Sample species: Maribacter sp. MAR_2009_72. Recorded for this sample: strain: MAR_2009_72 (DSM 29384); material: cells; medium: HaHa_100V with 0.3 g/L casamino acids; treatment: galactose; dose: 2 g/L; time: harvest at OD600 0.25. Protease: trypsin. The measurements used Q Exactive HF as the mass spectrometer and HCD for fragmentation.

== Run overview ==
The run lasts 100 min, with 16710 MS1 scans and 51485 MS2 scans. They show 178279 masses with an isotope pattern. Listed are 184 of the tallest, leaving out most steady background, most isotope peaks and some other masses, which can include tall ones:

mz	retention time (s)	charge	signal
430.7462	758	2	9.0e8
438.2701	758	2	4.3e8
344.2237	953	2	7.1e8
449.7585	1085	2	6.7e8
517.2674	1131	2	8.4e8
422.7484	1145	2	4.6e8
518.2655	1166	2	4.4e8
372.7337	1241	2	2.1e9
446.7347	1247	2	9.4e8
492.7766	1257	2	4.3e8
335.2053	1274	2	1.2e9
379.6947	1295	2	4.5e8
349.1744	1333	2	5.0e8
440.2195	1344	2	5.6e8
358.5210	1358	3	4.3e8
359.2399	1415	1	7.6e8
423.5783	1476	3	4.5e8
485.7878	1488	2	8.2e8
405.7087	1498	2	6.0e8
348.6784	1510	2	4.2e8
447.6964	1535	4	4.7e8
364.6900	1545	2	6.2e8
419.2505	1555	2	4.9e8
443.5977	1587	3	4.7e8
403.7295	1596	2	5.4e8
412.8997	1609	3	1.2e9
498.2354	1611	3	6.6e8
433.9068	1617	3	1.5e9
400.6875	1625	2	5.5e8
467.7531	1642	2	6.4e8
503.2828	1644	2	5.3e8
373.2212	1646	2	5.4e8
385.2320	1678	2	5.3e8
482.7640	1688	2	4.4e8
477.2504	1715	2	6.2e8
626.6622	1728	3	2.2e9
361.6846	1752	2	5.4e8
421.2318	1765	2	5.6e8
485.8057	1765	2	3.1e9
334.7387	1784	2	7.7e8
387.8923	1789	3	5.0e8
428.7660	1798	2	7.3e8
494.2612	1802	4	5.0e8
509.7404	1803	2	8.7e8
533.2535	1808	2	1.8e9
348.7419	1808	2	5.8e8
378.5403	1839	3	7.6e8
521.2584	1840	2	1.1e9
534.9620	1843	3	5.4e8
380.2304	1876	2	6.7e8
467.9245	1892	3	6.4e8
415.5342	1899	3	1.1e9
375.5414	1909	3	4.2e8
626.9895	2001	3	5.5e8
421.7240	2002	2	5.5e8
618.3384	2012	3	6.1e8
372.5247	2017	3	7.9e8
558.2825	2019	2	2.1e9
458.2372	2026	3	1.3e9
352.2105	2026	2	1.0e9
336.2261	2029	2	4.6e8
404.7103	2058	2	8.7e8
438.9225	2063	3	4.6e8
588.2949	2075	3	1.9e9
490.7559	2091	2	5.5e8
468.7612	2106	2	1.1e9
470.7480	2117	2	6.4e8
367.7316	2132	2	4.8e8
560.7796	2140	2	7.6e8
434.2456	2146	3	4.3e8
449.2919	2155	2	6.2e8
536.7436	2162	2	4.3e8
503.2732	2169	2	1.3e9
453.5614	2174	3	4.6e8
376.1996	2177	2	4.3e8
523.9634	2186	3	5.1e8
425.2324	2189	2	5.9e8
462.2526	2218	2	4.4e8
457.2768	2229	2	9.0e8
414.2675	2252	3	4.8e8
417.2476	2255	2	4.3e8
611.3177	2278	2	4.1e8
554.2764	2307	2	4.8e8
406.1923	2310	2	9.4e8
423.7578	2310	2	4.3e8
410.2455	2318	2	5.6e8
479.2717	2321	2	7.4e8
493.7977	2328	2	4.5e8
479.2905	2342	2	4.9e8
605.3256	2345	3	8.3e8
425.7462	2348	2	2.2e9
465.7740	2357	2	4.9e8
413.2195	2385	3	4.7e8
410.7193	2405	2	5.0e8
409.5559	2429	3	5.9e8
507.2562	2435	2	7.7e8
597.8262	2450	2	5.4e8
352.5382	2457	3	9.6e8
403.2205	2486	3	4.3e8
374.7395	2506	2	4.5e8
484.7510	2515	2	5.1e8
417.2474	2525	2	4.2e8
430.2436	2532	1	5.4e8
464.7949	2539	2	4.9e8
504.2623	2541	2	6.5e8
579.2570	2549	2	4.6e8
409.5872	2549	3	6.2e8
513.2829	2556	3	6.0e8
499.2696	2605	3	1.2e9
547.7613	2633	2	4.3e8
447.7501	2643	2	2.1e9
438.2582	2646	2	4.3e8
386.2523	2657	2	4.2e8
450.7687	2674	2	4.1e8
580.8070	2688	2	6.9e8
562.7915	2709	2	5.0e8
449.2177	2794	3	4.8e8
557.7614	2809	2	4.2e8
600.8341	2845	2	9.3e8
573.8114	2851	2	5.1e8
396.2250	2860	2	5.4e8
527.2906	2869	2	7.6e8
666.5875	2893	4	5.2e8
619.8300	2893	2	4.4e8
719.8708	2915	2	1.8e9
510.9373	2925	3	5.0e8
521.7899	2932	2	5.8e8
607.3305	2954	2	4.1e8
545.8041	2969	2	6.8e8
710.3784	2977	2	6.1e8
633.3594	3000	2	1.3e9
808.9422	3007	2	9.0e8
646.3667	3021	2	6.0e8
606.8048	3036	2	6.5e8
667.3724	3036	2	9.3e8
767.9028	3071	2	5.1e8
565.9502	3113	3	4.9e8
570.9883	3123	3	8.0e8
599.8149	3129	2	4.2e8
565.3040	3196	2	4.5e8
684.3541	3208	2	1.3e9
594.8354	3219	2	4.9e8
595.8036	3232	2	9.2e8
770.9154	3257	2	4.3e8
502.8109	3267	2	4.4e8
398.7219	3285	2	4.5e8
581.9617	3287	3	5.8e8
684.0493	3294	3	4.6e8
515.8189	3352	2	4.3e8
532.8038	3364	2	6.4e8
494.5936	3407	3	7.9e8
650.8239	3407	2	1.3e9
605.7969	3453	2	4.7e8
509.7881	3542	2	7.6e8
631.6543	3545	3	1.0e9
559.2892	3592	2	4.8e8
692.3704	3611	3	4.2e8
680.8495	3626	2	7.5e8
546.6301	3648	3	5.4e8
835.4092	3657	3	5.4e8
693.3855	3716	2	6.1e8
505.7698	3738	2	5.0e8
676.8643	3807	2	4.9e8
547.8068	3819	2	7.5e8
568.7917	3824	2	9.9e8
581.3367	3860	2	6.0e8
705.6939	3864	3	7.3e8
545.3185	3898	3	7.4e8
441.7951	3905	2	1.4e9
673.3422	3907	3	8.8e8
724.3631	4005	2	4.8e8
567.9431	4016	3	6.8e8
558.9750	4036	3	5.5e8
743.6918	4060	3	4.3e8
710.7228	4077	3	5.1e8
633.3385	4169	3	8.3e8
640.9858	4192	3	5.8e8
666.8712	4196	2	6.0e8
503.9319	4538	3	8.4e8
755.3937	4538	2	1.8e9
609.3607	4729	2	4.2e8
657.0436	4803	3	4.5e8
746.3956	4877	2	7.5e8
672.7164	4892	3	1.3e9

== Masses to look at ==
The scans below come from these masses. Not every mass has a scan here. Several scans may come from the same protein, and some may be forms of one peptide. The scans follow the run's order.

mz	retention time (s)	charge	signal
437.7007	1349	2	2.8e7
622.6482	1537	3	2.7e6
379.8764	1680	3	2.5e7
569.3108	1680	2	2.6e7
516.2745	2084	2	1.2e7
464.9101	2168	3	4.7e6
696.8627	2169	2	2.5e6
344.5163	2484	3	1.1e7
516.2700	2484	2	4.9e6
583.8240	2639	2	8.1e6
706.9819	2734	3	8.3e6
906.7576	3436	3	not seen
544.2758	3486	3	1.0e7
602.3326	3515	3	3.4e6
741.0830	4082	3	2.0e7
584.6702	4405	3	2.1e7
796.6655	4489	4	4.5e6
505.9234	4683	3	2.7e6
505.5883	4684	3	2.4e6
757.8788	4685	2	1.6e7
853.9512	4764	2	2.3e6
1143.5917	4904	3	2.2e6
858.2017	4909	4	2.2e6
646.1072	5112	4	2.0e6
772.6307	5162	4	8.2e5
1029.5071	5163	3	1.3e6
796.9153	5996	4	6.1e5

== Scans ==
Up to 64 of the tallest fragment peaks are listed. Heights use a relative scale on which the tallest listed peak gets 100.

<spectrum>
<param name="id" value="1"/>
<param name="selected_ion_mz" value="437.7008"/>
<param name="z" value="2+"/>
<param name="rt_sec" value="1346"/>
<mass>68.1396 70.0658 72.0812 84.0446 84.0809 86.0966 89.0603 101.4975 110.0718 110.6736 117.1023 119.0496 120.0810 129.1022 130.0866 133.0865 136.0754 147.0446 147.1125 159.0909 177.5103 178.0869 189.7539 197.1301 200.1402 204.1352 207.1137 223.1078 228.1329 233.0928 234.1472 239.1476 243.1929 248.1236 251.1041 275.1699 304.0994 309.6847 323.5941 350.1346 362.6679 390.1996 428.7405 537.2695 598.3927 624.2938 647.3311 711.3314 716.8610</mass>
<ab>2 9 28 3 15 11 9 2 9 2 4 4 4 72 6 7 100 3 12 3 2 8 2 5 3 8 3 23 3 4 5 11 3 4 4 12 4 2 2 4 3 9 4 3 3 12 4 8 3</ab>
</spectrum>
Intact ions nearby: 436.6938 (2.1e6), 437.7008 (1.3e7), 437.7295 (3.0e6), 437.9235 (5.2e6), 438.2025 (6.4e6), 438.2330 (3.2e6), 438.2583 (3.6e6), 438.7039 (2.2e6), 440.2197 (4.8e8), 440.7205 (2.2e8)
Candidates:
#1 YSSFDAGK	confident
Ion assignments: K-NH3 immonium at 84.0809, F immonium at 120.0810, y1-H2O+ at 129.1022, y1-NH3+ at 130.0866, Y immonium at 136.0754, y1+ at 147.1125, y2+ at 204.1352, a2+ at 223.1078, b2-H2O+ at 233.0928, b2+ at 251.1041, y3+ at 275.1699, int. SFD at 350.1346, y4+ at 390.1996, y5+ at 537.2695, y6+ at 624.2938, y7+ at 711.3314

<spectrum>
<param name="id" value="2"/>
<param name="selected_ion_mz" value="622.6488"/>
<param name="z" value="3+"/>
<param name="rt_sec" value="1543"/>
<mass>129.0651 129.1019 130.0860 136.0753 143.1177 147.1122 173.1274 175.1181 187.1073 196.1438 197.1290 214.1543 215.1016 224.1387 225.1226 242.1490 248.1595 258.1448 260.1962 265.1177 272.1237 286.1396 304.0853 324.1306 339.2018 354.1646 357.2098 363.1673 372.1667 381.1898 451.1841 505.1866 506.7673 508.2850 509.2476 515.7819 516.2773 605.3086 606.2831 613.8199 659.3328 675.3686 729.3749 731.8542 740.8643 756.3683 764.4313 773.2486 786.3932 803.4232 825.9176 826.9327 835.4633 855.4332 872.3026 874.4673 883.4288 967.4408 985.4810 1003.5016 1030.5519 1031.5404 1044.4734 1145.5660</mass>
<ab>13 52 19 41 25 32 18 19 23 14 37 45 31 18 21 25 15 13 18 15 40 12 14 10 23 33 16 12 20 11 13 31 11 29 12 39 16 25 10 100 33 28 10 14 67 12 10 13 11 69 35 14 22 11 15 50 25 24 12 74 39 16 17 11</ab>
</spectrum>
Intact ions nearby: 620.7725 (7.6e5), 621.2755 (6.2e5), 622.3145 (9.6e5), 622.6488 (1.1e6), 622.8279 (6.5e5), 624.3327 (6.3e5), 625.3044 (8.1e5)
Candidates:
#1 VDGIYTADPEKDKNATK at M+1	confident
Ion assignments: y1-H2O+ at 129.1019, y1-NH3+ at 130.0860, Y immonium at 136.0753, y1+ at 147.1122, a2+ at 187.1073, b2+ at 215.1016, y2+ at 248.1595, b3+ at 272.1237, int. DGI at 286.1396, y9-H2O++ at 506.7673, y9++ at 515.7819, y12++ at 659.3328, y13-H2O++ at 731.8542, y13++ at 740.8643, y15++ at 825.9176, y16++ at 883.4288, y9+ at 1030.5519, y10+ at 1145.5660

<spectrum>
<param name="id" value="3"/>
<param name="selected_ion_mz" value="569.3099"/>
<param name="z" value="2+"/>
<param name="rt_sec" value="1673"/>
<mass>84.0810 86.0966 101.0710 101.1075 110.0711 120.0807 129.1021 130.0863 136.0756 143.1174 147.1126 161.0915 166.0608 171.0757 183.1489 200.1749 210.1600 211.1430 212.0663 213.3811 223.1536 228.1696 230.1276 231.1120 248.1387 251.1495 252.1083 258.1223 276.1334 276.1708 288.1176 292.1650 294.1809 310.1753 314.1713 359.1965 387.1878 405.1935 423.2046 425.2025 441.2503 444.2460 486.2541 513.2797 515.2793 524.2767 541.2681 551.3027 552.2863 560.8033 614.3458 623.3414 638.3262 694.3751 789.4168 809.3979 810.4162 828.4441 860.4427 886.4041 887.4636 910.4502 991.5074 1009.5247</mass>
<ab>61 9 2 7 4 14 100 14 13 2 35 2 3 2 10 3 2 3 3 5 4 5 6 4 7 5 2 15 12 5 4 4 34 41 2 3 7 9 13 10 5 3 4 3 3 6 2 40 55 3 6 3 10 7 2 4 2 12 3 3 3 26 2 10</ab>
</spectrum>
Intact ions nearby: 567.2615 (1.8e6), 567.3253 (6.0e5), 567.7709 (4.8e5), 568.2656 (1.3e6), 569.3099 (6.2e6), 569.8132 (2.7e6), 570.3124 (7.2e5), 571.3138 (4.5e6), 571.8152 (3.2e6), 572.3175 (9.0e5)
Candidates:
#1 KVTDAVVDYK	confident
Ion assignments: K-NH3 immonium at 84.0810, a1+ at 101.1075, y1-H2O+ at 129.1021, y1-NH3+ at 130.0863, Y immonium at 136.0756, y1+ at 147.1126, a2+ at 200.1749, b2-H2O+ at 210.1600, b2-NH3+ at 211.1430, b2+ at 228.1696, int. TDA at 288.1176, y2-H2O+ at 292.1650, y2+ at 310.1753, int. VVD at 314.1713, int. VTDA at 387.1878, y3+ at 425.2025, b4+ at 444.2460, b5+ at 515.2793, y4+ at 524.2767, precursor-NH3++ at 560.8033, b6+ at 614.3458, y5+ at 623.3414, y6+ at 694.3751, y7+ at 809.3979, b8+ at 828.4441, y8+ at 910.4502, b9+ at 991.5074, y9+ at 1009.5247

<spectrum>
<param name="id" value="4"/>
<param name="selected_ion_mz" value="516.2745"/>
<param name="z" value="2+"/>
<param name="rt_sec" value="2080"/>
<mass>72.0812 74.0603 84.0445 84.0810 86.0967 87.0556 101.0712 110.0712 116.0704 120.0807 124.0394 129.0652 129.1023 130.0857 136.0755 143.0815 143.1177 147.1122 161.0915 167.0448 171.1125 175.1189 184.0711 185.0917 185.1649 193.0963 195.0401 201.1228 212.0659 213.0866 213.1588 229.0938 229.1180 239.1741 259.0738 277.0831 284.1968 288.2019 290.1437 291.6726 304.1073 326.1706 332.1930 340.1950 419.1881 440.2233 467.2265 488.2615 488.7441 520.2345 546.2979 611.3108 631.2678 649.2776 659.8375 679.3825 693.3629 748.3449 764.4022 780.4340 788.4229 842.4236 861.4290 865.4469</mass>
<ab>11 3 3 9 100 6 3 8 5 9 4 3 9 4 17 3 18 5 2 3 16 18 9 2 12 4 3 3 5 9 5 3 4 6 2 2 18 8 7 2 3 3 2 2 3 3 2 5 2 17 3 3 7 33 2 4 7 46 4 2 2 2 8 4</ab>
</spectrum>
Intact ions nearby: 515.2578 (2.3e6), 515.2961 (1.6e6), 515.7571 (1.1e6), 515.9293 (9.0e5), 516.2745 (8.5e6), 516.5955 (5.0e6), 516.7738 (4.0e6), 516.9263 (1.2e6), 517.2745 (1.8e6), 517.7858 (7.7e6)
Candidates:
#1 GLIVETEDR	confident
Ion assignments: V immonium at 72.0812, T immonium at 74.0603, E-H2O immonium at 84.0445, L/I immonium at 86.0967, a2+ at 143.1177, b2+ at 171.1125, y1+ at 175.1189, int. IV-CO at 185.1649, int. VE-CO at 201.1228, int. IV at 213.1588, int. VE at 229.1180, b3+ at 284.1968, y2+ at 290.1437, y3+ at 419.1881, y4+ at 520.2345, y5-H2O+ at 631.2678, y5+ at 649.2776, y6+ at 748.3449, y7+ at 861.4290

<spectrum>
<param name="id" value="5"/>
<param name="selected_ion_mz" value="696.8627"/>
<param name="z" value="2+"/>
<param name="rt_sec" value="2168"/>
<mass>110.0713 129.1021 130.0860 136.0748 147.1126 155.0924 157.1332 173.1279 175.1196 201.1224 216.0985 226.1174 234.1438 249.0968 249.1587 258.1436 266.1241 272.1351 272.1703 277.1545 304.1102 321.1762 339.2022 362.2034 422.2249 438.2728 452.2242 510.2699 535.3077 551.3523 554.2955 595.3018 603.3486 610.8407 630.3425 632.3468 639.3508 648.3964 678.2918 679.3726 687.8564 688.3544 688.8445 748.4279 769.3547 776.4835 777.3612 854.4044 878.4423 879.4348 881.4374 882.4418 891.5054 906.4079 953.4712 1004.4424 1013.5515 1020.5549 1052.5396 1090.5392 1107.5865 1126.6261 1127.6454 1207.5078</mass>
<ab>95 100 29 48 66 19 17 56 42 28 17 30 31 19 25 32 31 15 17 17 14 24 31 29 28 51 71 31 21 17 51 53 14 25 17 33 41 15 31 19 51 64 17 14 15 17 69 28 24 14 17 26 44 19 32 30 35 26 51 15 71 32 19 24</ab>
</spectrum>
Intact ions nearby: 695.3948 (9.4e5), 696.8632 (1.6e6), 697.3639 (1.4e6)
Candidates:
#1 N[Deamidated]GISEDKIITSSK	confident
Ion assignments: y1-H2O+ at 129.1021, y1-NH3+ at 130.0860, y1+ at 147.1126, y2+ at 234.1438, a3+ at 258.1436, y3+ at 321.1762, y4+ at 422.2249, y5+ at 535.3077, y10++ at 554.2955, y11++ at 610.8407, y12-H2O++ at 630.3425, y12++ at 639.3508, y6+ at 648.3964, precursor-H2O++ at 687.8564, precursor-NH3++ at 688.3544, y7+ at 776.4835, y8+ at 891.5054, y9+ at 1020.5549, y10+ at 1107.5865

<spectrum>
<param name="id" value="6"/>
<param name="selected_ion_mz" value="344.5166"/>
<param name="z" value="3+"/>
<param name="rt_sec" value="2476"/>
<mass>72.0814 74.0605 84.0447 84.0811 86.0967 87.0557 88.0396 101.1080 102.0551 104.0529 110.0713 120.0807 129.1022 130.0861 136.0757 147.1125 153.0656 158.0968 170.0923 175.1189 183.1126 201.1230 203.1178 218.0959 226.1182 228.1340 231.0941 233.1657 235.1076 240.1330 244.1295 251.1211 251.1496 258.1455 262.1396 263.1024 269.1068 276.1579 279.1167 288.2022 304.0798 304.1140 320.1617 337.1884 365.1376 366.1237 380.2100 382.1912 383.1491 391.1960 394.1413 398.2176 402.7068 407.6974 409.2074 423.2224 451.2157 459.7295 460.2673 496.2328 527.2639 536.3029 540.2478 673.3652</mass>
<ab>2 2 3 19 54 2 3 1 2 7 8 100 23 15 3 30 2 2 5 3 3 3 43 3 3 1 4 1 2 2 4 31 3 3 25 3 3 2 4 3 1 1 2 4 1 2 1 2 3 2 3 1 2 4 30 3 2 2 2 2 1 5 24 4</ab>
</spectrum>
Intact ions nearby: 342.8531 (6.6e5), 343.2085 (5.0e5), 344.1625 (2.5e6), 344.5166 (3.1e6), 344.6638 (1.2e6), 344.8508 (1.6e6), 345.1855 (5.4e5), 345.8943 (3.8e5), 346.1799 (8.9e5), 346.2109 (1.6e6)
Candidates:
#1 LNMHLFEK	confident
Ion assignments: y1++ at 74.0605, E-H2O immonium at 84.0447, K-NH3 immonium at 84.0811, L/I immonium at 86.0967, N immonium at 87.0557, K immonium at 101.1080, E immonium at 102.0551, M immonium at 104.0529, H immonium at 110.0713, F immonium at 120.0807, y1-H2O+ at 129.1022, y1-NH3+ at 130.0861, y1+ at 147.1125, b2+ at 228.1340, int. HL at 251.1496, y2-H2O+ at 258.1455, int. MH at 269.1068, y2+ at 276.1579, y5++ at 337.1884, int. MHL at 382.1912, int. NMH at 383.1491, int. HLF at 398.2176, y6++ at 402.7068, y3+ at 423.2224, y7-NH3++ at 451.2157, y7++ at 459.7295, b4+ at 496.2328, int. HLFE at 527.2639, y4+ at 536.3029, y5+ at 673.3652

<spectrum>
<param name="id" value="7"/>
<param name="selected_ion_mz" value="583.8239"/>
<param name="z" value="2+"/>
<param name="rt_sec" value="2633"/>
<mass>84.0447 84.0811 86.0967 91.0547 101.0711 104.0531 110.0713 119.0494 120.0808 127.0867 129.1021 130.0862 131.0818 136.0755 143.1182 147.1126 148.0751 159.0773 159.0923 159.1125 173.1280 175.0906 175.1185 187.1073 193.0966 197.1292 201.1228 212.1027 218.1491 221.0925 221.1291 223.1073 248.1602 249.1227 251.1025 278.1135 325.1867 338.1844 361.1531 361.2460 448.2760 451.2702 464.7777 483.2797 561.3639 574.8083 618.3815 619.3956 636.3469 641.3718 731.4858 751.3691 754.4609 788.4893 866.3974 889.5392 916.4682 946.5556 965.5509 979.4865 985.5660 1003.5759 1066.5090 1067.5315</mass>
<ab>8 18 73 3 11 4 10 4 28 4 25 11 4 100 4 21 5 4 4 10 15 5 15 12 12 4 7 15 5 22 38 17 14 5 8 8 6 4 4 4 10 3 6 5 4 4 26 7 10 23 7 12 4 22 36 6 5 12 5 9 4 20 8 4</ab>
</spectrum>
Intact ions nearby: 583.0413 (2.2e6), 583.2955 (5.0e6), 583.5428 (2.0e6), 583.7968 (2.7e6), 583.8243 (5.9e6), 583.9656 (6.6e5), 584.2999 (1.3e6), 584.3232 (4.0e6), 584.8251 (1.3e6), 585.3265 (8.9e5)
Candidates:
#1 YGGTGLGLSITK	confident
Ion assignments: K-NH3 immonium at 84.0811, L/I immonium at 86.0967, y1-H2O+ at 129.1021, y1-NH3+ at 130.0862, int. GT-CO at 131.0818, Y immonium at 136.0755, y1+ at 147.1126, int. GT at 159.0773, int. LS-CO at 173.1280, a2+ at 193.0966, int. LS at 201.1228, b2+ at 221.0925, y2+ at 248.1602, b3+ at 278.1135, b4-H2O+ at 361.1531, y3+ at 361.2460, y4+ at 448.2760, y10-H2O++ at 464.7777, y5+ at 561.3639, y6+ at 618.3815, y8+ at 788.4893, y9+ at 889.5392, y10+ at 946.5556, y11-H2O+ at 985.5660, y11+ at 1003.5759
Probable co-eluting peptide: VSIDDNALYR [z=2] - y1+ at 175.1185, b2+ at 187.1073, y2+ at 338.1844, y5+ at 636.3469, y6+ at 751.3691, y7+ at 866.3974, y8+ at 979.4865, y9+ at 1066.5090

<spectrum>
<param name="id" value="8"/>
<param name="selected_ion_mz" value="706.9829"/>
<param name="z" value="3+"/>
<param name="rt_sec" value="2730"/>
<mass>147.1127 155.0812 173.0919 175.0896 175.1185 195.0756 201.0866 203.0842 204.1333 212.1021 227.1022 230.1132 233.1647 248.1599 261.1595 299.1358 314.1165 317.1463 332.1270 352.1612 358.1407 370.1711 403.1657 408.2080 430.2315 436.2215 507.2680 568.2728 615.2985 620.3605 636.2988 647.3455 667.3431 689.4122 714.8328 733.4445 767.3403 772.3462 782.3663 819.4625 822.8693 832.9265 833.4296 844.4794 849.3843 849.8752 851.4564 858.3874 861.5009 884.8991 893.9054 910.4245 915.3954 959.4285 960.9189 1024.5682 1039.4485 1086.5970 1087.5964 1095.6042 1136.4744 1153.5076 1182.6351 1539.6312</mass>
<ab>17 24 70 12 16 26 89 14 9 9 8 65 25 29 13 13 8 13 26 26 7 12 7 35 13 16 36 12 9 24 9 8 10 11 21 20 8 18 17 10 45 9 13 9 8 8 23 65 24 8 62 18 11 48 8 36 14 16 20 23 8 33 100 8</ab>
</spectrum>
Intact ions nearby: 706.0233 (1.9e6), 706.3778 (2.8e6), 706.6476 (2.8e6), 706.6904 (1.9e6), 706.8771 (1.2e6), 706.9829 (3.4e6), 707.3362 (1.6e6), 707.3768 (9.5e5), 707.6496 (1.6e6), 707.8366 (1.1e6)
Candidates:
#1 AEMAATDAERGTFMEAGMTK at M+1	confident
Ion assignments: y1+ at 147.1127, a2+ at 173.0919, int. MA-CO at 175.0896, b2+ at 201.0866, int. MA at 203.0842, y2+ at 248.1599, b3-H2O+ at 314.1165, b3+ at 332.1270, b4+ at 403.1657, y4+ at 436.2215, y6+ at 636.2988, y13++ at 714.8328, y7+ at 767.3403, y14++ at 772.3462, y15++ at 822.8693, y16-H2O++ at 849.3843, y16-NH3++ at 849.8752, y16++ at 858.3874, y17-H2O++ at 884.8991, y17++ at 893.9054, y18++ at 959.4285

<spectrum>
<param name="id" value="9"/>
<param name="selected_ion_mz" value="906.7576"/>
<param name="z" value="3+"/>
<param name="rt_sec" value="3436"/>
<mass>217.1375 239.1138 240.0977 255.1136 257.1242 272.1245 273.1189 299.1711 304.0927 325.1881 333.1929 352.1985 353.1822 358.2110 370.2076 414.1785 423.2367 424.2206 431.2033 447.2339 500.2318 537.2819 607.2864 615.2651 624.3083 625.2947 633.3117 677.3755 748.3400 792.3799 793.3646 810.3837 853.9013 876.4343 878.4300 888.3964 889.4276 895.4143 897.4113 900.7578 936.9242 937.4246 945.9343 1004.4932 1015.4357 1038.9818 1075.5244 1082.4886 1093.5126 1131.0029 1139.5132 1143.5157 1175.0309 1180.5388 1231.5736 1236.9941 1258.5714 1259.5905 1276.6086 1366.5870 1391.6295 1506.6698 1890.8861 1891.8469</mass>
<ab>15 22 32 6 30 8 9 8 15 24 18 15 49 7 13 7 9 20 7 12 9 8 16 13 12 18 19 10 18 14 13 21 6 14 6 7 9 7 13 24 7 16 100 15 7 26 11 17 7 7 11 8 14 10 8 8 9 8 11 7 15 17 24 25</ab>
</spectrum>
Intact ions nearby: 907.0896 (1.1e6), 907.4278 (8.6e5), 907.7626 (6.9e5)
Candidates:
#1 QQIANSWPSSIDDSNAQKDWNWK	confident
Ion assignments: b2-H2O+ at 239.1138, b2-NH3+ at 240.0977, b2+ at 257.1242, int. PSS at 272.1245, int. ANS at 273.1189, int. IAN at 299.1711, y2+ at 333.1929, b3-H2O+ at 352.1985, b3-NH3+ at 353.1822, b3+ at 370.2076, b4-H2O+ at 423.2367, b4-NH3+ at 424.2206, y3+ at 447.2339, int. PSSID at 500.2318, b5-H2O+ at 537.2819, int. PSSIDD at 615.2651, b6-H2O+ at 624.3083, b6-NH3+ at 625.2947, y4+ at 633.3117, y5+ at 748.3400, y13++ at 810.3837, y14++ at 853.9013, y6+ at 876.4343, y15-H2O++ at 888.3964, y15++ at 897.4113, precursor-H2O+++ at 900.7578, y16-H2O++ at 936.9242, y16-NH3++ at 937.4246, y16++ at 945.9343, y7+ at 1004.4932, y17++ at 1038.9818, y8+ at 1075.5244, y18++ at 1082.4886, y19-NH3++ at 1131.0029, y19++ at 1139.5132, y20++ at 1175.0309, y21++ at 1231.5736, y10-NH3+ at 1259.5905, y10+ at 1276.6086, y11+ at 1391.6295, y12+ at 1506.6698, y16+ at 1890.8861

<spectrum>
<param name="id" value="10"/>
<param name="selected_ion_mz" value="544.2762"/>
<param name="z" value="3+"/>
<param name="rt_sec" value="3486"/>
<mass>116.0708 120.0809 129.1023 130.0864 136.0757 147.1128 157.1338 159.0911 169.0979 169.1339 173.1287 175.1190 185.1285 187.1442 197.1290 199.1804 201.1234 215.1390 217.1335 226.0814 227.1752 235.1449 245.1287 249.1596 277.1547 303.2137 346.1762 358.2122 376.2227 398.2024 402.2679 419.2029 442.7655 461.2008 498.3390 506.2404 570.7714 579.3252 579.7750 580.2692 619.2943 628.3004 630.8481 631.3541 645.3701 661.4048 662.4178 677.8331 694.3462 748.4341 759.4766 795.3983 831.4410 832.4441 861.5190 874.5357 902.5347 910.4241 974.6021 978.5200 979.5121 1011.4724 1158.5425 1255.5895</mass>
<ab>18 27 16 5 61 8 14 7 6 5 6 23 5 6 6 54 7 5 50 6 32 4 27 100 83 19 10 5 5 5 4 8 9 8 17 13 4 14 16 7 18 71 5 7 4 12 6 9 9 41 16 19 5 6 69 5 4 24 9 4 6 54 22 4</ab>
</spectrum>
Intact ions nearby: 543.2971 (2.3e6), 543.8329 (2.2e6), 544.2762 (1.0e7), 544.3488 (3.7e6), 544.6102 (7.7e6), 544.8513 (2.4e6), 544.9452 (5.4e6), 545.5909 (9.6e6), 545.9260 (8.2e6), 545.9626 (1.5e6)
Candidates:
#1 LYVPFTDTDFEKR	confident
Ion assignments: F immonium at 120.0809, Y immonium at 136.0757, int. VP-CO at 169.1339, y1+ at 175.1190, int. VP at 197.1290, int. PF-CO at 217.1335, int. PF at 245.1287, a2+ at 249.1596, b2+ at 277.1547, y2+ at 303.2137, int. PFT at 346.1762, b3-H2O+ at 358.2122, b3+ at 376.2227, y6++ at 398.2024, y10+++ at 419.2029, int. PFTD at 461.2008, y8++ at 506.2404, y9-H2O++ at 570.7714, y4+ at 579.3252, y9++ at 579.7750, y10-H2O++ at 619.2943, y10++ at 628.3004, y11++ at 677.8331, y5+ at 694.3462, y6+ at 795.3983, y7+ at 910.4241, y8+ at 1011.4724, y9+ at 1158.5425, y10+ at 1255.5895
Probable co-eluting peptide: ILLSYPIIR [z=2] - b2+ at 227.1752, y4+ at 498.3390, y5+ at 661.4048, y6+ at 748.4341, y7+ at 861.5190, y8+ at 974.6021

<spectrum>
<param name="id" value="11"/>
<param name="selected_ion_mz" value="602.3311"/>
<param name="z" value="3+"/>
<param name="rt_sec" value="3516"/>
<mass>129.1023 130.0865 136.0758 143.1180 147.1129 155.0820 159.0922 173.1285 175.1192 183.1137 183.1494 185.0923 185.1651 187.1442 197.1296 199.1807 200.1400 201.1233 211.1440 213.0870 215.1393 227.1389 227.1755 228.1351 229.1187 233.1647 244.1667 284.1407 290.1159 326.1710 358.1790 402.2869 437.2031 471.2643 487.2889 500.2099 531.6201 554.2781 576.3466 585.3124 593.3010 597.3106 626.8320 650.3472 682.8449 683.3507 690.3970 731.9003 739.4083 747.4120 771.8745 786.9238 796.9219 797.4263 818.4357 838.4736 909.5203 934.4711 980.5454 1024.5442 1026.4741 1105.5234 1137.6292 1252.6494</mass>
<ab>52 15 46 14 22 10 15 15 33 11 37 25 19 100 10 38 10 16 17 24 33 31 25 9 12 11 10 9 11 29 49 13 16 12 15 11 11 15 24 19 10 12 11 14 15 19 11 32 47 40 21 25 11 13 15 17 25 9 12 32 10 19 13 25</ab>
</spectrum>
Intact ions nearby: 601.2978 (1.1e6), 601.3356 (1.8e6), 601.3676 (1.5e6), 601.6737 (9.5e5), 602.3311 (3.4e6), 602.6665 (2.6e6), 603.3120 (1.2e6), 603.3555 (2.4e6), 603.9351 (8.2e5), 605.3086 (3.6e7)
Candidates:
#1 TLQPLDIDAVYSSVRK	confident
Ion assignments: y1-H2O+ at 129.1023, y1-NH3+ at 130.0865, Y immonium at 136.0758, y1+ at 147.1129, a2+ at 187.1442, b2-H2O+ at 197.1296, b2+ at 215.1393, b3-NH3+ at 326.1710, y3+ at 402.2869, int. VYSS at 437.2031, y5+ at 576.3466, y11++ at 626.8320, b6-H2O+ at 650.3472, y13++ at 731.9003, y6+ at 739.4083, y14-H2O++ at 786.9238, y7+ at 838.4736, y8+ at 909.5203, y9+ at 1024.5442, y10+ at 1137.6292, y11+ at 1252.6494

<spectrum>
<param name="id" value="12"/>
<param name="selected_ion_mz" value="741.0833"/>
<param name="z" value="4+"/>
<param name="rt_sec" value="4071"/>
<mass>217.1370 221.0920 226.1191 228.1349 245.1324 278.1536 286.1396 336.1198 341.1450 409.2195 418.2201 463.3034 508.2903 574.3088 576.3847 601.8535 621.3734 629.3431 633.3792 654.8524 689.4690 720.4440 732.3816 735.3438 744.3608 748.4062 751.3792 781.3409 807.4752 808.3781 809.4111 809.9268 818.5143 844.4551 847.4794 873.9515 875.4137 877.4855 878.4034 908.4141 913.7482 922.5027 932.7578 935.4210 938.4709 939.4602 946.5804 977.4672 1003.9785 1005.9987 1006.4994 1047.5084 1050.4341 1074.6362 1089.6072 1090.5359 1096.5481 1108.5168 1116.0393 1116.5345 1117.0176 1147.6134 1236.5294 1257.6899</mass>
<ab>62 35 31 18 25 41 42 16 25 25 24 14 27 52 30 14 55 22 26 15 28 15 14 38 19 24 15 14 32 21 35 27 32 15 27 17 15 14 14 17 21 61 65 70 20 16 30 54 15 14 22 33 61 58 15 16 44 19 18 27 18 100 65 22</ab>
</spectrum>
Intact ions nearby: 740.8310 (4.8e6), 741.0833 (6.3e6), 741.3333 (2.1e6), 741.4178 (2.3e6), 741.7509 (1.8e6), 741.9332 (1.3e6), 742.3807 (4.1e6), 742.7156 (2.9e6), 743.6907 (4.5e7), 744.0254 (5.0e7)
Candidates:
#1 YGDDFMHSMEEGGWDLNKVDKNIMK at M+2	confident
Ion assignments: b2+ at 221.0920, y2+ at 278.1536, b3+ at 336.1198, y10++ at 601.8535, y5+ at 633.3792, y19+++ at 744.3608, y6+ at 748.4062, y7+ at 847.4794, y15++ at 873.9515, y22+++ at 875.4137, y23+++ at 913.7482, y24+++ at 932.7578, y16++ at 938.4709, y18++ at 1047.5084, y9+ at 1089.6072, y19++ at 1116.0393, y19++ iso1 at 1116.5345

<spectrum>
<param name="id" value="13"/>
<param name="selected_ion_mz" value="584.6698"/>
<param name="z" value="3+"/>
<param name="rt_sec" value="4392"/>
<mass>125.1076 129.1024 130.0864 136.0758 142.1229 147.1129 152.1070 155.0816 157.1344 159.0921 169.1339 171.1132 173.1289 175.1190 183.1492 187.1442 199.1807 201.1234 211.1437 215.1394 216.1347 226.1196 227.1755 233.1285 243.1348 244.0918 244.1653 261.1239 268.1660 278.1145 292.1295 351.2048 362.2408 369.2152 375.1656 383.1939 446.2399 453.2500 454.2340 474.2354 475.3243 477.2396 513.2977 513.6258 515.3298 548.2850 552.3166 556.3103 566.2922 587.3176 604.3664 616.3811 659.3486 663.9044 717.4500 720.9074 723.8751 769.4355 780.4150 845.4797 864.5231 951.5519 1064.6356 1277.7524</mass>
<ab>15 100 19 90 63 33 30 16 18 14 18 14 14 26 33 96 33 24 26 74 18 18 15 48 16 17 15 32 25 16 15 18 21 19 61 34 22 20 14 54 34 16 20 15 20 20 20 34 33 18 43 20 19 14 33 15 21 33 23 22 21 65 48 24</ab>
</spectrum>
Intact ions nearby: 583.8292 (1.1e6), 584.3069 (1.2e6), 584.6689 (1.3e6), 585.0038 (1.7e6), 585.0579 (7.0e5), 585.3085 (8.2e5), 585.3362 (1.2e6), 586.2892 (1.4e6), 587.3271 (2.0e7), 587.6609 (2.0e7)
Candidates:
#1 LTPYNVLSFLEISKK	confident
Ion assignments: y1-H2O+ at 129.1024, y1-NH3+ at 130.0864, Y immonium at 136.0758, y1+ at 147.1129, a2+ at 187.1442, b2+ at 215.1394, y3+ at 362.2408, int. PYN at 375.1656, int. PYNV at 474.2354, y4+ at 475.3243, int. PYNVL at 587.3176, y5+ at 604.3664, y6+ at 717.4500, y12++ at 720.9074, y13++ at 769.4355, y7+ at 864.5231, y8+ at 951.5519, y9+ at 1064.6356, y11+ at 1277.7524

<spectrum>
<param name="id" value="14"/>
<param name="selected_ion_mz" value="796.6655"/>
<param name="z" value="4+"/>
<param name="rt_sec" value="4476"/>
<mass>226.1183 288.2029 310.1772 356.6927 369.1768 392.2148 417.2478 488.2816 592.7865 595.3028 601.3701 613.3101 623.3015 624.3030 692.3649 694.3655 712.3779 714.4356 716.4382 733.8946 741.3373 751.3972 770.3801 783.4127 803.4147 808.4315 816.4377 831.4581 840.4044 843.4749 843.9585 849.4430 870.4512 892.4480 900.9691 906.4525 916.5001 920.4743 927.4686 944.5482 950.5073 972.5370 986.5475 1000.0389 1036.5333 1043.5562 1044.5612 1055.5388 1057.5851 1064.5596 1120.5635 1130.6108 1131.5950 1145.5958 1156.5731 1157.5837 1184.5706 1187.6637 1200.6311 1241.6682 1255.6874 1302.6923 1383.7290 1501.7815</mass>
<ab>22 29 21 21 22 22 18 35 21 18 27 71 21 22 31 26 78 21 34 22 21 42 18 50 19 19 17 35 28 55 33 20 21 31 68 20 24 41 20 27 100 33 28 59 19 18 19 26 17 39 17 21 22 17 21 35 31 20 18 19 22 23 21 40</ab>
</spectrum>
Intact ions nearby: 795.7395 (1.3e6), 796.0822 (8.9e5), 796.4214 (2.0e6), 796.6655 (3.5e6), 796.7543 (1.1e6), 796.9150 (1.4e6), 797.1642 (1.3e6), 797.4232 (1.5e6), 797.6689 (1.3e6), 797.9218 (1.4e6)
Candidates:
#1 HTVFGAVASGQEVVDAIAQDDKIDSLEIVR at M+1	confident
Ion assignments: b7++ at 356.6927, b8++ at 392.2148, b12++ at 592.7865, b6-H2O+ at 595.3028, b6+ at 613.3101, b7-H2O+ at 694.3655, b7+ at 712.3779, y6+ at 716.4382, y13++ at 751.3972, b8+ at 783.4127, y7+ at 831.4581, b9+ at 870.4512, y16-NH3++ at 892.4480, y16++ at 900.9691, b10+ at 927.4686, y8+ at 944.5482, y17++ at 950.5073, y18++ at 1000.0389, b11+ at 1055.5388, y19++ at 1064.5596, a12+ at 1156.5731, a12+ iso1 at 1157.5837, b12+ at 1184.5706, y10+ at 1187.6637, y11+ at 1302.6923, y13+ at 1501.7815

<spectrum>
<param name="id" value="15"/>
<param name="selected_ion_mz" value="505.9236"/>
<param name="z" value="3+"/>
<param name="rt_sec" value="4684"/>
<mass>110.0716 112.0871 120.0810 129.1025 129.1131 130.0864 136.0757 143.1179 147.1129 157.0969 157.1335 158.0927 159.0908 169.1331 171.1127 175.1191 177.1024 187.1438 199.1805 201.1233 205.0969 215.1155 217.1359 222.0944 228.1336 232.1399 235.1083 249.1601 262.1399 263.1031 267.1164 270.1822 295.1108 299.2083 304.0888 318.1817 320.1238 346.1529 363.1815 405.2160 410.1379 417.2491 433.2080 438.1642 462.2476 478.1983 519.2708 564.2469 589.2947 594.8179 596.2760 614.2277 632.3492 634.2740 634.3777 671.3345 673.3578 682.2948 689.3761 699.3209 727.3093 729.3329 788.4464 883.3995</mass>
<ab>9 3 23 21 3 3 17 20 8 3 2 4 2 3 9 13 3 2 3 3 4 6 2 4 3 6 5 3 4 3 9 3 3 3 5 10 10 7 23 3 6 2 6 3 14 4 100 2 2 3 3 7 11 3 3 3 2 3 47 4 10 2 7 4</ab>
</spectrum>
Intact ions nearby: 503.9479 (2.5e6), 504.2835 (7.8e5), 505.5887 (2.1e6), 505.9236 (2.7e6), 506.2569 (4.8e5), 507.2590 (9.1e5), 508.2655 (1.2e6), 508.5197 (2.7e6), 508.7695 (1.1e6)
Candidates:
#1 MYDFGLVGLGVMGR at M+1	confident
Ion assignments: R-NH3 immonium at 112.0871, F immonium at 120.0810, int. VG-CO at 129.1025, R immonium at 129.1131, Y immonium at 136.0757, int. GL-CO at 143.1179, int. VG at 157.0969, y1-NH3+ at 158.0927, int. GL at 171.1127, y1+ at 175.1191, int. FG-CO at 177.1024, int. FG at 205.0969, y2-NH3+ at 215.1155, int. GLG at 228.1336, y2+ at 232.1399, int. DF-CO at 235.1083, int. DF at 263.1031, a2+ at 267.1164, int. GLV at 270.1822, b2+ at 295.1108, int. FGL at 318.1817, int. DFG at 320.1238, y3-NH3+ at 346.1529, y3+ at 363.1815, b3+ at 410.1379, int. FGLV at 417.2491, int. DFGL at 433.2080, y4+ at 462.2476, y5+ at 519.2708, b5+ at 614.2277, y6+ at 632.3492, y7+ at 689.3761, a6+ at 699.3209, b6+ at 727.3093, y8+ at 788.4464, b8+ at 883.3995

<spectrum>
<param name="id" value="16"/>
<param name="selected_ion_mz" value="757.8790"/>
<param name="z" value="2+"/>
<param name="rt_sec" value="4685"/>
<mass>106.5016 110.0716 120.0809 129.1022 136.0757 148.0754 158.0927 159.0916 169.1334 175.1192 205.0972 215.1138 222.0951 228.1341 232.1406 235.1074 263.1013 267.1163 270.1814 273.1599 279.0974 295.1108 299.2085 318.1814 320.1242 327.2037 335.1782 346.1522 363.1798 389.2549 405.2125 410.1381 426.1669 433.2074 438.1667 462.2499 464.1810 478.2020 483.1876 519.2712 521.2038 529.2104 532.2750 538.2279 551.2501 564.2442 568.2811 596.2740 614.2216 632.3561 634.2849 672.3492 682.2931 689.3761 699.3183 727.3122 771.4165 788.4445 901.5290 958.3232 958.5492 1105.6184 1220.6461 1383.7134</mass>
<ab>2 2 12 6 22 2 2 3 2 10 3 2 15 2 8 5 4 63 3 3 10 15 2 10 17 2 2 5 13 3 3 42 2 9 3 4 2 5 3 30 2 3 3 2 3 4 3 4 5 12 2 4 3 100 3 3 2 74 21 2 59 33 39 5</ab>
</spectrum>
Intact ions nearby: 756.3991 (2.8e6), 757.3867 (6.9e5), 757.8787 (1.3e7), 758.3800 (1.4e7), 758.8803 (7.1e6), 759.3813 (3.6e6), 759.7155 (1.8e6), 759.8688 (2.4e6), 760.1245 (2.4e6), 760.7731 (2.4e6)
Candidates:
#1 MYDFGLVGLGVMGR	confident
Ion assignments: F immonium at 120.0809, Y immonium at 136.0757, y1-NH3+ at 158.0927, y1+ at 175.1192, int. FG at 205.0972, y2-NH3+ at 215.1138, int. GLG at 228.1341, y2+ at 232.1406, int. DF-CO at 235.1074, int. DF at 263.1013, a2+ at 267.1163, int. GLV at 270.1814, int. YD at 279.0974, b2+ at 295.1108, int. FGL at 318.1814, int. DFG at 320.1242, int. GLVG at 327.2037, y3-NH3+ at 346.1522, y3+ at 363.1798, b3+ at 410.1381, int. YDF at 426.1669, int. DFGL at 433.2074, y4+ at 462.2499, int. YDFG at 483.1876, y5+ at 519.2712, y6+ at 632.3561, y7-NH3+ at 672.3492, y7+ at 689.3761, a6+ at 699.3183, b6+ at 727.3122, y8-NH3+ at 771.4165, y8+ at 788.4445, y9+ at 901.5290, y10+ at 958.5492, y11+ at 1105.6184, y12+ at 1220.6461, y13+ at 1383.7134

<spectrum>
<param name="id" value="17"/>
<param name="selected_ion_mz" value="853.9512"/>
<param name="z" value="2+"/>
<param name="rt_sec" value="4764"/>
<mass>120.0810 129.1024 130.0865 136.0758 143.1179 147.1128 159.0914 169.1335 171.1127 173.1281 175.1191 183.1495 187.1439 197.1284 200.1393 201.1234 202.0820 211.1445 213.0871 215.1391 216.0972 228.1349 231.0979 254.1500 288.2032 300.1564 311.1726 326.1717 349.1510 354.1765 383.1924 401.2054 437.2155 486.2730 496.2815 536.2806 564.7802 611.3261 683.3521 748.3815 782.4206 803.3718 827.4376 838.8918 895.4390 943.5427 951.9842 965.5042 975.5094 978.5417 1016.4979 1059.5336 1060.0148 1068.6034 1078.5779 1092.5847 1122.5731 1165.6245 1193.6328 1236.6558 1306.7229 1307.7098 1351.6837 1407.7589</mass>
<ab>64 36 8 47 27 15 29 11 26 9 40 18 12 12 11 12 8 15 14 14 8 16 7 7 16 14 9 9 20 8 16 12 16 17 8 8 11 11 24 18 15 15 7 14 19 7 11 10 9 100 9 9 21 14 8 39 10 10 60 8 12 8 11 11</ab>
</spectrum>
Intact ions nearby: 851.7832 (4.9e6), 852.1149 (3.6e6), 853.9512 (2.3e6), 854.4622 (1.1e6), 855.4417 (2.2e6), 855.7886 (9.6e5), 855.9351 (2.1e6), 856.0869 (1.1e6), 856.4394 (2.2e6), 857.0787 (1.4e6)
Candidates:
#1 GIETLTNPVVFVFDR	fairly confident
Ion assignments: F immonium at 120.0810, a2+ at 143.1179, int. PV-CO at 169.1335, b2+ at 171.1127, y1+ at 175.1191, int. TL-CO at 187.1439, int. PV at 197.1284, int. ET-H2O at 213.0871, int. TL at 215.1391, int. TN at 216.0972, int. ET at 231.0979, b3+ at 300.1564, int. NPV at 311.1726, b4-H2O+ at 383.1924, b4+ at 401.2054, y3+ at 437.2155, b5-H2O+ at 496.2815, y4+ at 536.2806, y5+ at 683.3521, y6+ at 782.4206, y8+ at 978.5417, y9+ at 1092.5847, y10+ at 1193.6328, y11+ at 1306.7229, y12+ at 1407.7589

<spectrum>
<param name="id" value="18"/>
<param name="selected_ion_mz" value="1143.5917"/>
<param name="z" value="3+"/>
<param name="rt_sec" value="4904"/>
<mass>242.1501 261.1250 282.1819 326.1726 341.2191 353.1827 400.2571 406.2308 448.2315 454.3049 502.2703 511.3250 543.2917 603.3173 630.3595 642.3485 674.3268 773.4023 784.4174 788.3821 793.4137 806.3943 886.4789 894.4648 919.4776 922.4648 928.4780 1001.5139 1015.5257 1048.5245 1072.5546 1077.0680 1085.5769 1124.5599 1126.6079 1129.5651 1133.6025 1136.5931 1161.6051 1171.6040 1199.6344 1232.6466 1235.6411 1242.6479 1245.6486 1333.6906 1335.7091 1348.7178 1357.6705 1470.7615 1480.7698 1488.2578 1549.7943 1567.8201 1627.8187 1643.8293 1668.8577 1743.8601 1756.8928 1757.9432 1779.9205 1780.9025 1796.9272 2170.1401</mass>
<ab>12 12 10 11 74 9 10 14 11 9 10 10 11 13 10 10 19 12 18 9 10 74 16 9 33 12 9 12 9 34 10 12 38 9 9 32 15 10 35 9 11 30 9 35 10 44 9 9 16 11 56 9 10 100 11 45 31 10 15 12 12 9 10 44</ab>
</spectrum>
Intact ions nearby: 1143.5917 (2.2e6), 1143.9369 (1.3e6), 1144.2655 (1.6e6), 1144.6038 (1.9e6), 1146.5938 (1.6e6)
Candidates:
#1 NILLGVDNTFATPYLQTPLDLGADIVMHSATK	fairly confident
Ion assignments: int. LQ at 242.1501, int. PY at 261.1250, int. PLD at 326.1726, b3+ at 341.2191, y4+ at 406.2308, b4+ at 454.3049, int. PYLQ at 502.2703, b5+ at 511.3250, y5+ at 543.2917, int. PYLQT at 603.3173, y6+ at 674.3268, y7+ at 773.4023, y15++ at 784.4174, y8+ at 886.4789, y9+ at 1001.5139, y10+ at 1072.5546, y20-NH3++ at 1077.0680, y20++ at 1085.5769, y11+ at 1129.5651, y22++ at 1171.6040, y12+ at 1242.6479, y13+ at 1357.6705, y14+ at 1470.7615, y28++ at 1488.2578, y15-H2O+ at 1549.7943, y15+ at 1567.8201, y16+ at 1668.8577, y17-NH3+ at 1779.9205, y17+ at 1796.9272, y20+ at 2170.1401
Probable co-eluting peptide: GIETQLYFTAIELPNFSWR [z=2] - y3+ at 448.2315, b6+ at 642.3485, y6+ at 806.3943, y7+ at 919.4776, y8+ at 1048.5245, b10+ at 1124.5599, y9+ at 1161.6051, y10+ at 1232.6466, y11+ at 1333.6906, y12+ at 1480.7698, y13+ at 1643.8293

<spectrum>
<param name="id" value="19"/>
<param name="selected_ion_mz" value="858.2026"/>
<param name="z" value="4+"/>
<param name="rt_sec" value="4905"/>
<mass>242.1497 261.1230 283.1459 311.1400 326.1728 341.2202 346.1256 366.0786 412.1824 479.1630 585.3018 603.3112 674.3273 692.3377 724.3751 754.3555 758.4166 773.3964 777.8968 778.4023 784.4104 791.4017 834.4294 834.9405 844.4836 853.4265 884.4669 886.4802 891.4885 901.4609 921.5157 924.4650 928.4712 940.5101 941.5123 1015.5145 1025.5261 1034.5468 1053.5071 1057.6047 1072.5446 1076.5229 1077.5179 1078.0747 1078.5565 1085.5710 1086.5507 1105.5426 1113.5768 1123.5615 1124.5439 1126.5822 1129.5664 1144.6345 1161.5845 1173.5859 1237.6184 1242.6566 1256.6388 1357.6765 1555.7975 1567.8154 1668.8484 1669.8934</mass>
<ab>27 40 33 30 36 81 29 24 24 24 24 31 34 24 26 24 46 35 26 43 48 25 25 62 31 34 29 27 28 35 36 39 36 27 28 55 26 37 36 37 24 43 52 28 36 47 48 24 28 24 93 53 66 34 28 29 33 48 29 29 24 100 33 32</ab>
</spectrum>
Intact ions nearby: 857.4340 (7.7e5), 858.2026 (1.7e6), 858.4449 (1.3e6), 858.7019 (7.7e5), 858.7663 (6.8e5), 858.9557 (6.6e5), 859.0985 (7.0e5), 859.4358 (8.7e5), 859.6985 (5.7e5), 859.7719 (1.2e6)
Candidates:
#1 NILLGVDNTFATPYLQTPLDLGADIVMHSATK at M+1	fairly confident
Ion assignments: int. LGA at 242.1497, int. PLD at 326.1728, b3+ at 341.2202, int. PYLQT at 603.3112, y6+ at 674.3273, y7+ at 773.3964, y15++ at 784.4104, y16++ at 834.9405, y8+ at 886.4802, b9+ at 940.5101, b9+ iso1 at 941.5123, y10+ at 1072.5446, y20++ at 1085.5710, y11+ at 1129.5664, y12+ at 1242.6566, y13+ at 1357.6765, b29++ at 1555.7975, y15+ at 1567.8154, y16+ at 1668.8484

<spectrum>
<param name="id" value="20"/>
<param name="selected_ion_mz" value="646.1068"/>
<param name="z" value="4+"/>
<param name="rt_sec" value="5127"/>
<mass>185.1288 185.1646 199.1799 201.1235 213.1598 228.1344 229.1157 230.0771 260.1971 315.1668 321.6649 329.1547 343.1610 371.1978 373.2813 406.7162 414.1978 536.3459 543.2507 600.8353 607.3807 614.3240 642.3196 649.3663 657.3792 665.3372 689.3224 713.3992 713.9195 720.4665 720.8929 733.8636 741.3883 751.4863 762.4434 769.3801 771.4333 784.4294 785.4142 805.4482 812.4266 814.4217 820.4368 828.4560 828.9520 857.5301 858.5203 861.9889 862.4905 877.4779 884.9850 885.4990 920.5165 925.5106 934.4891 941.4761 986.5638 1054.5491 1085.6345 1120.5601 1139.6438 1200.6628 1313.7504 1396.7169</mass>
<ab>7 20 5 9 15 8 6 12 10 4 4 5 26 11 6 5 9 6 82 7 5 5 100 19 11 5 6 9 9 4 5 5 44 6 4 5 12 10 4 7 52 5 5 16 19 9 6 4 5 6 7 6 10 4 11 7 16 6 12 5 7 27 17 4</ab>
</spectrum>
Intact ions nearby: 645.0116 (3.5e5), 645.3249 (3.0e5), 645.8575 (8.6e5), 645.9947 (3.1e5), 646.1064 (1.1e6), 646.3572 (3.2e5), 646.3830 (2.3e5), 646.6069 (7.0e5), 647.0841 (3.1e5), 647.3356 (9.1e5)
Candidates: not identified

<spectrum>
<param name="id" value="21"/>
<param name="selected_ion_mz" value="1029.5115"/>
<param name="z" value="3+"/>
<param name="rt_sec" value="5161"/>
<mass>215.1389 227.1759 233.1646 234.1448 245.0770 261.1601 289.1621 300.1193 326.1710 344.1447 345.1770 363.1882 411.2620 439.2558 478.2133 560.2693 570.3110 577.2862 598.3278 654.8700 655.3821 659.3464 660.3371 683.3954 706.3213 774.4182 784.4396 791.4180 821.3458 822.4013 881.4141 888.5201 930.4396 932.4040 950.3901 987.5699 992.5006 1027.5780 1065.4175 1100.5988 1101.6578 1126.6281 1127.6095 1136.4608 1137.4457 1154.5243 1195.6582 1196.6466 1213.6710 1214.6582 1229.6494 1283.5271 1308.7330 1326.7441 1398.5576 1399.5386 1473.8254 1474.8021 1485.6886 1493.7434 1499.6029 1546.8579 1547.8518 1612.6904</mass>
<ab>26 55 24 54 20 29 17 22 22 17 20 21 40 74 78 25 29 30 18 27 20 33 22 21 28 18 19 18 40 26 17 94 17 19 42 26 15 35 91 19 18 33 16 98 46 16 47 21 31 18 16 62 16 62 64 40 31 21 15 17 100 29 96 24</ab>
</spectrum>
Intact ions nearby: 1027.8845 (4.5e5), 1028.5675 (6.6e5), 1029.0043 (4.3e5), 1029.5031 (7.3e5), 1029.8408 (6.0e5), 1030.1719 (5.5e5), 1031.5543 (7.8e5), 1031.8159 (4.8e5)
Candidates:
#1 IIVDEITKDVSLFITDFADEDEVDESK at M+1	confident
Ion assignments: int. IT at 215.1389, b2+ at 227.1759, int. LF-CO at 233.1646, y2+ at 234.1448, int. DE at 245.0770, int. LF at 261.1601, int. VDE at 344.1447, y3-H2O+ at 345.1770, y3+ at 363.1882, y4+ at 478.2133, b5+ at 570.3110, y5+ at 577.2862, b11-H2O++ at 598.3278, b12-H2O++ at 654.8700, b6+ at 683.3954, y6+ at 706.3213, b7+ at 784.4396, y7+ at 821.3458, y8+ at 950.3901, b9+ at 1027.5780, y9+ at 1065.4175, b10+ at 1126.6281, y10+ at 1136.4608, b11-H2O+ at 1195.6582, b11-NH3+ at 1196.6466, b11+ at 1213.6710, y11+ at 1283.5271, b12-H2O+ at 1308.7330, b12+ at 1326.7441, y12+ at 1398.5576, b13+ at 1473.8254, y13+ at 1499.6029, y14+ at 1612.6904

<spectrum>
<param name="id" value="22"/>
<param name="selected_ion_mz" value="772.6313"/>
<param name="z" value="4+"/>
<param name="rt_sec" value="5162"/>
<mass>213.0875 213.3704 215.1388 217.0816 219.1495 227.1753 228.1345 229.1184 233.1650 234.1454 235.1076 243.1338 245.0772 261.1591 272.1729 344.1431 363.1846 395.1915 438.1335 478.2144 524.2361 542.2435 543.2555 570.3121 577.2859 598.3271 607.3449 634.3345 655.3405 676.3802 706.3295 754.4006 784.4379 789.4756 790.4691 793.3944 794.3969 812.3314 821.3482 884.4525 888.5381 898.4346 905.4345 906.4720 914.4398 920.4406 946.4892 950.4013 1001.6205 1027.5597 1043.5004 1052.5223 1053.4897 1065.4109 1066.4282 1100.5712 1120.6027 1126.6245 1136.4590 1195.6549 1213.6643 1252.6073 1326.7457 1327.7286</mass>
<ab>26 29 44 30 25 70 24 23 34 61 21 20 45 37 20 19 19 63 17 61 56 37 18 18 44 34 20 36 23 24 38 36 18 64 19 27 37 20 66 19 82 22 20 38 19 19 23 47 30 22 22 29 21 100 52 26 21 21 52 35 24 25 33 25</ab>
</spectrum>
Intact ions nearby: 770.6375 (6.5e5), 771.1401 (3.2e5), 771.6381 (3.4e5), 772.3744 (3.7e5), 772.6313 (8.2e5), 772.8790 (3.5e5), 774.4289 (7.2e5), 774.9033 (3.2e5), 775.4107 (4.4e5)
Candidates:
#1 IIVDEITKDVSLFITDFADEDEVDESK at M+2	confident
Ion assignments: b2+ at 227.1753, y2+ at 234.1454, int. VDE at 344.1431, y3+ at 363.1846, y4+ at 478.2144, b5+ at 570.3121, y5+ at 577.2859, b11-H2O++ at 598.3271, b11++ at 607.3449, y6+ at 706.3295, b7+ at 784.4379, y7+ at 821.3482, y8+ at 950.4013, b9+ at 1027.5597, y9+ at 1065.4109, b10+ at 1126.6245, y10+ at 1136.4590, b11-H2O+ at 1195.6549, b11+ at 1213.6643, b12+ at 1326.7457

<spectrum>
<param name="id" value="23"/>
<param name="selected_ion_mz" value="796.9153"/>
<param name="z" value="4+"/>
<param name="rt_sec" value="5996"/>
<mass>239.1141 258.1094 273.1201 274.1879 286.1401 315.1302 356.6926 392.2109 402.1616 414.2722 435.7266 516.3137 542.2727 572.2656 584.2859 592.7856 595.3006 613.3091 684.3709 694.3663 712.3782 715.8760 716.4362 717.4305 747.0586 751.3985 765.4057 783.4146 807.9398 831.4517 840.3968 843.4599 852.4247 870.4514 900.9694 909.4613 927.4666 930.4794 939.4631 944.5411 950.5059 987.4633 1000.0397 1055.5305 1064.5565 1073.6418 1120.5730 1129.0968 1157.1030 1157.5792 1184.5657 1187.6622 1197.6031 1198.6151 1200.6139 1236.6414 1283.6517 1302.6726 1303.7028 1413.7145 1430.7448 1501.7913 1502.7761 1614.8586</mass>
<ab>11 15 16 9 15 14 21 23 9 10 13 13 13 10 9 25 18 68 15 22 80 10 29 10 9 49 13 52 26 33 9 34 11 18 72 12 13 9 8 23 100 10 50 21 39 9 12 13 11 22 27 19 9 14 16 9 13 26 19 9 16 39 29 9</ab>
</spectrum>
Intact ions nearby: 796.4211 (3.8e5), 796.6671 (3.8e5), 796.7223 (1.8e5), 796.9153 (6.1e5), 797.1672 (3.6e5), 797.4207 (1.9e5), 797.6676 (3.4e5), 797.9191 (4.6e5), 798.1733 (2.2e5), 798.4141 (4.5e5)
Candidates:
#1 HTVFGAVASGQEVVDAIAQDDKIDSLEIVR at M+2	confident
Ion assignments: b2+ at 239.1141, int. QE at 258.1094, int. SGQ at 273.1201, y2+ at 274.1879, int. VDA at 286.1401, int. GQE at 315.1302, b7++ at 356.6926, b8++ at 392.2109, int. SGQE at 402.1616, b9++ at 435.7266, y4+ at 516.3137, b5+ at 542.2727, b12++ at 592.7856, b6-H2O+ at 595.3006, b6+ at 613.3091, b7-H2O+ at 694.3663, b7+ at 712.3782, y12++ at 715.8760, y6+ at 716.4362, y13++ at 751.3985, b8-H2O+ at 765.4057, b8+ at 783.4146, y14++ at 807.9398, y7+ at 831.4517, y15++ at 843.4599, b9-H2O+ at 852.4247, b9+ at 870.4514, y16++ at 900.9694, b10-H2O+ at 909.4613, b10+ at 927.4666, y8+ at 944.5411, y17++ at 950.5059, y18++ at 1000.0397, b11+ at 1055.5305, y19++ at 1064.5565, y21++ at 1157.1030, b12+ at 1184.5657, y10+ at 1187.6622, y22++ at 1200.6139, b13+ at 1283.6517, y12-NH3+ at 1413.7145, y12+ at 1430.7448, y13+ at 1501.7913, y14+ at 1614.8586

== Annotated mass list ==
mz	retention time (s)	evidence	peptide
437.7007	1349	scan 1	YSSFDAGK
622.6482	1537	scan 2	VDGIYTADPEKDKNATK at M+1
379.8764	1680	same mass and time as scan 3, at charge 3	KVTDAVVDYK
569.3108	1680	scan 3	KVTDAVVDYK
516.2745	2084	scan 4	GLIVETEDR
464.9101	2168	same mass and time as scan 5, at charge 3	N[Deamidated]GISEDKIITSSK
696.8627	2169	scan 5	N[Deamidated]GISEDKIITSSK
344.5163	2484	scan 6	LNMHLFEK
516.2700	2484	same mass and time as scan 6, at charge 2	LNMHLFEK
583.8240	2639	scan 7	YGGTGLGLSITK
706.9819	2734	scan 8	AEMAATDAERGTFMEAGMTK at M+1
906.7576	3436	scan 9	QQIANSWPSSIDDSNAQKDWNWK
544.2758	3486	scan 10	LYVPFTDTDFEKR
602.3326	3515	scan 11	TLQPLDIDAVYSSVRK
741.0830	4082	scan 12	YGDDFMHSMEEGGWDLNKVDKNIMK at M+2
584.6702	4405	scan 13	LTPYNVLSFLEISKK
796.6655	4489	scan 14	HTVFGAVASGQEVVDAIAQDDKIDSLEIVR at M+1
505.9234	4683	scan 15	MYDFGLVGLGVMGR at M+1
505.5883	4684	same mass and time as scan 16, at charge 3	MYDFGLVGLGVMGR
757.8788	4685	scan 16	MYDFGLVGLGVMGR
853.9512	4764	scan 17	GIETLTNPVVFVFDR
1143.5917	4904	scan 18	NILLGVDNTFATPYLQTPLDLGADIVMHSATK
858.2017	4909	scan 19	NILLGVDNTFATPYLQTPLDLGADIVMHSATK at M+1
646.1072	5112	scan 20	unassigned
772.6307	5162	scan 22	IIVDEITKDVSLFITDFADEDEVDESK at M+2
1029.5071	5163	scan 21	IIVDEITKDVSLFITDFADEDEVDESK at M+1
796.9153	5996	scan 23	HTVFGAVASGQEVVDAIAQDDKIDSLEIVR at M+2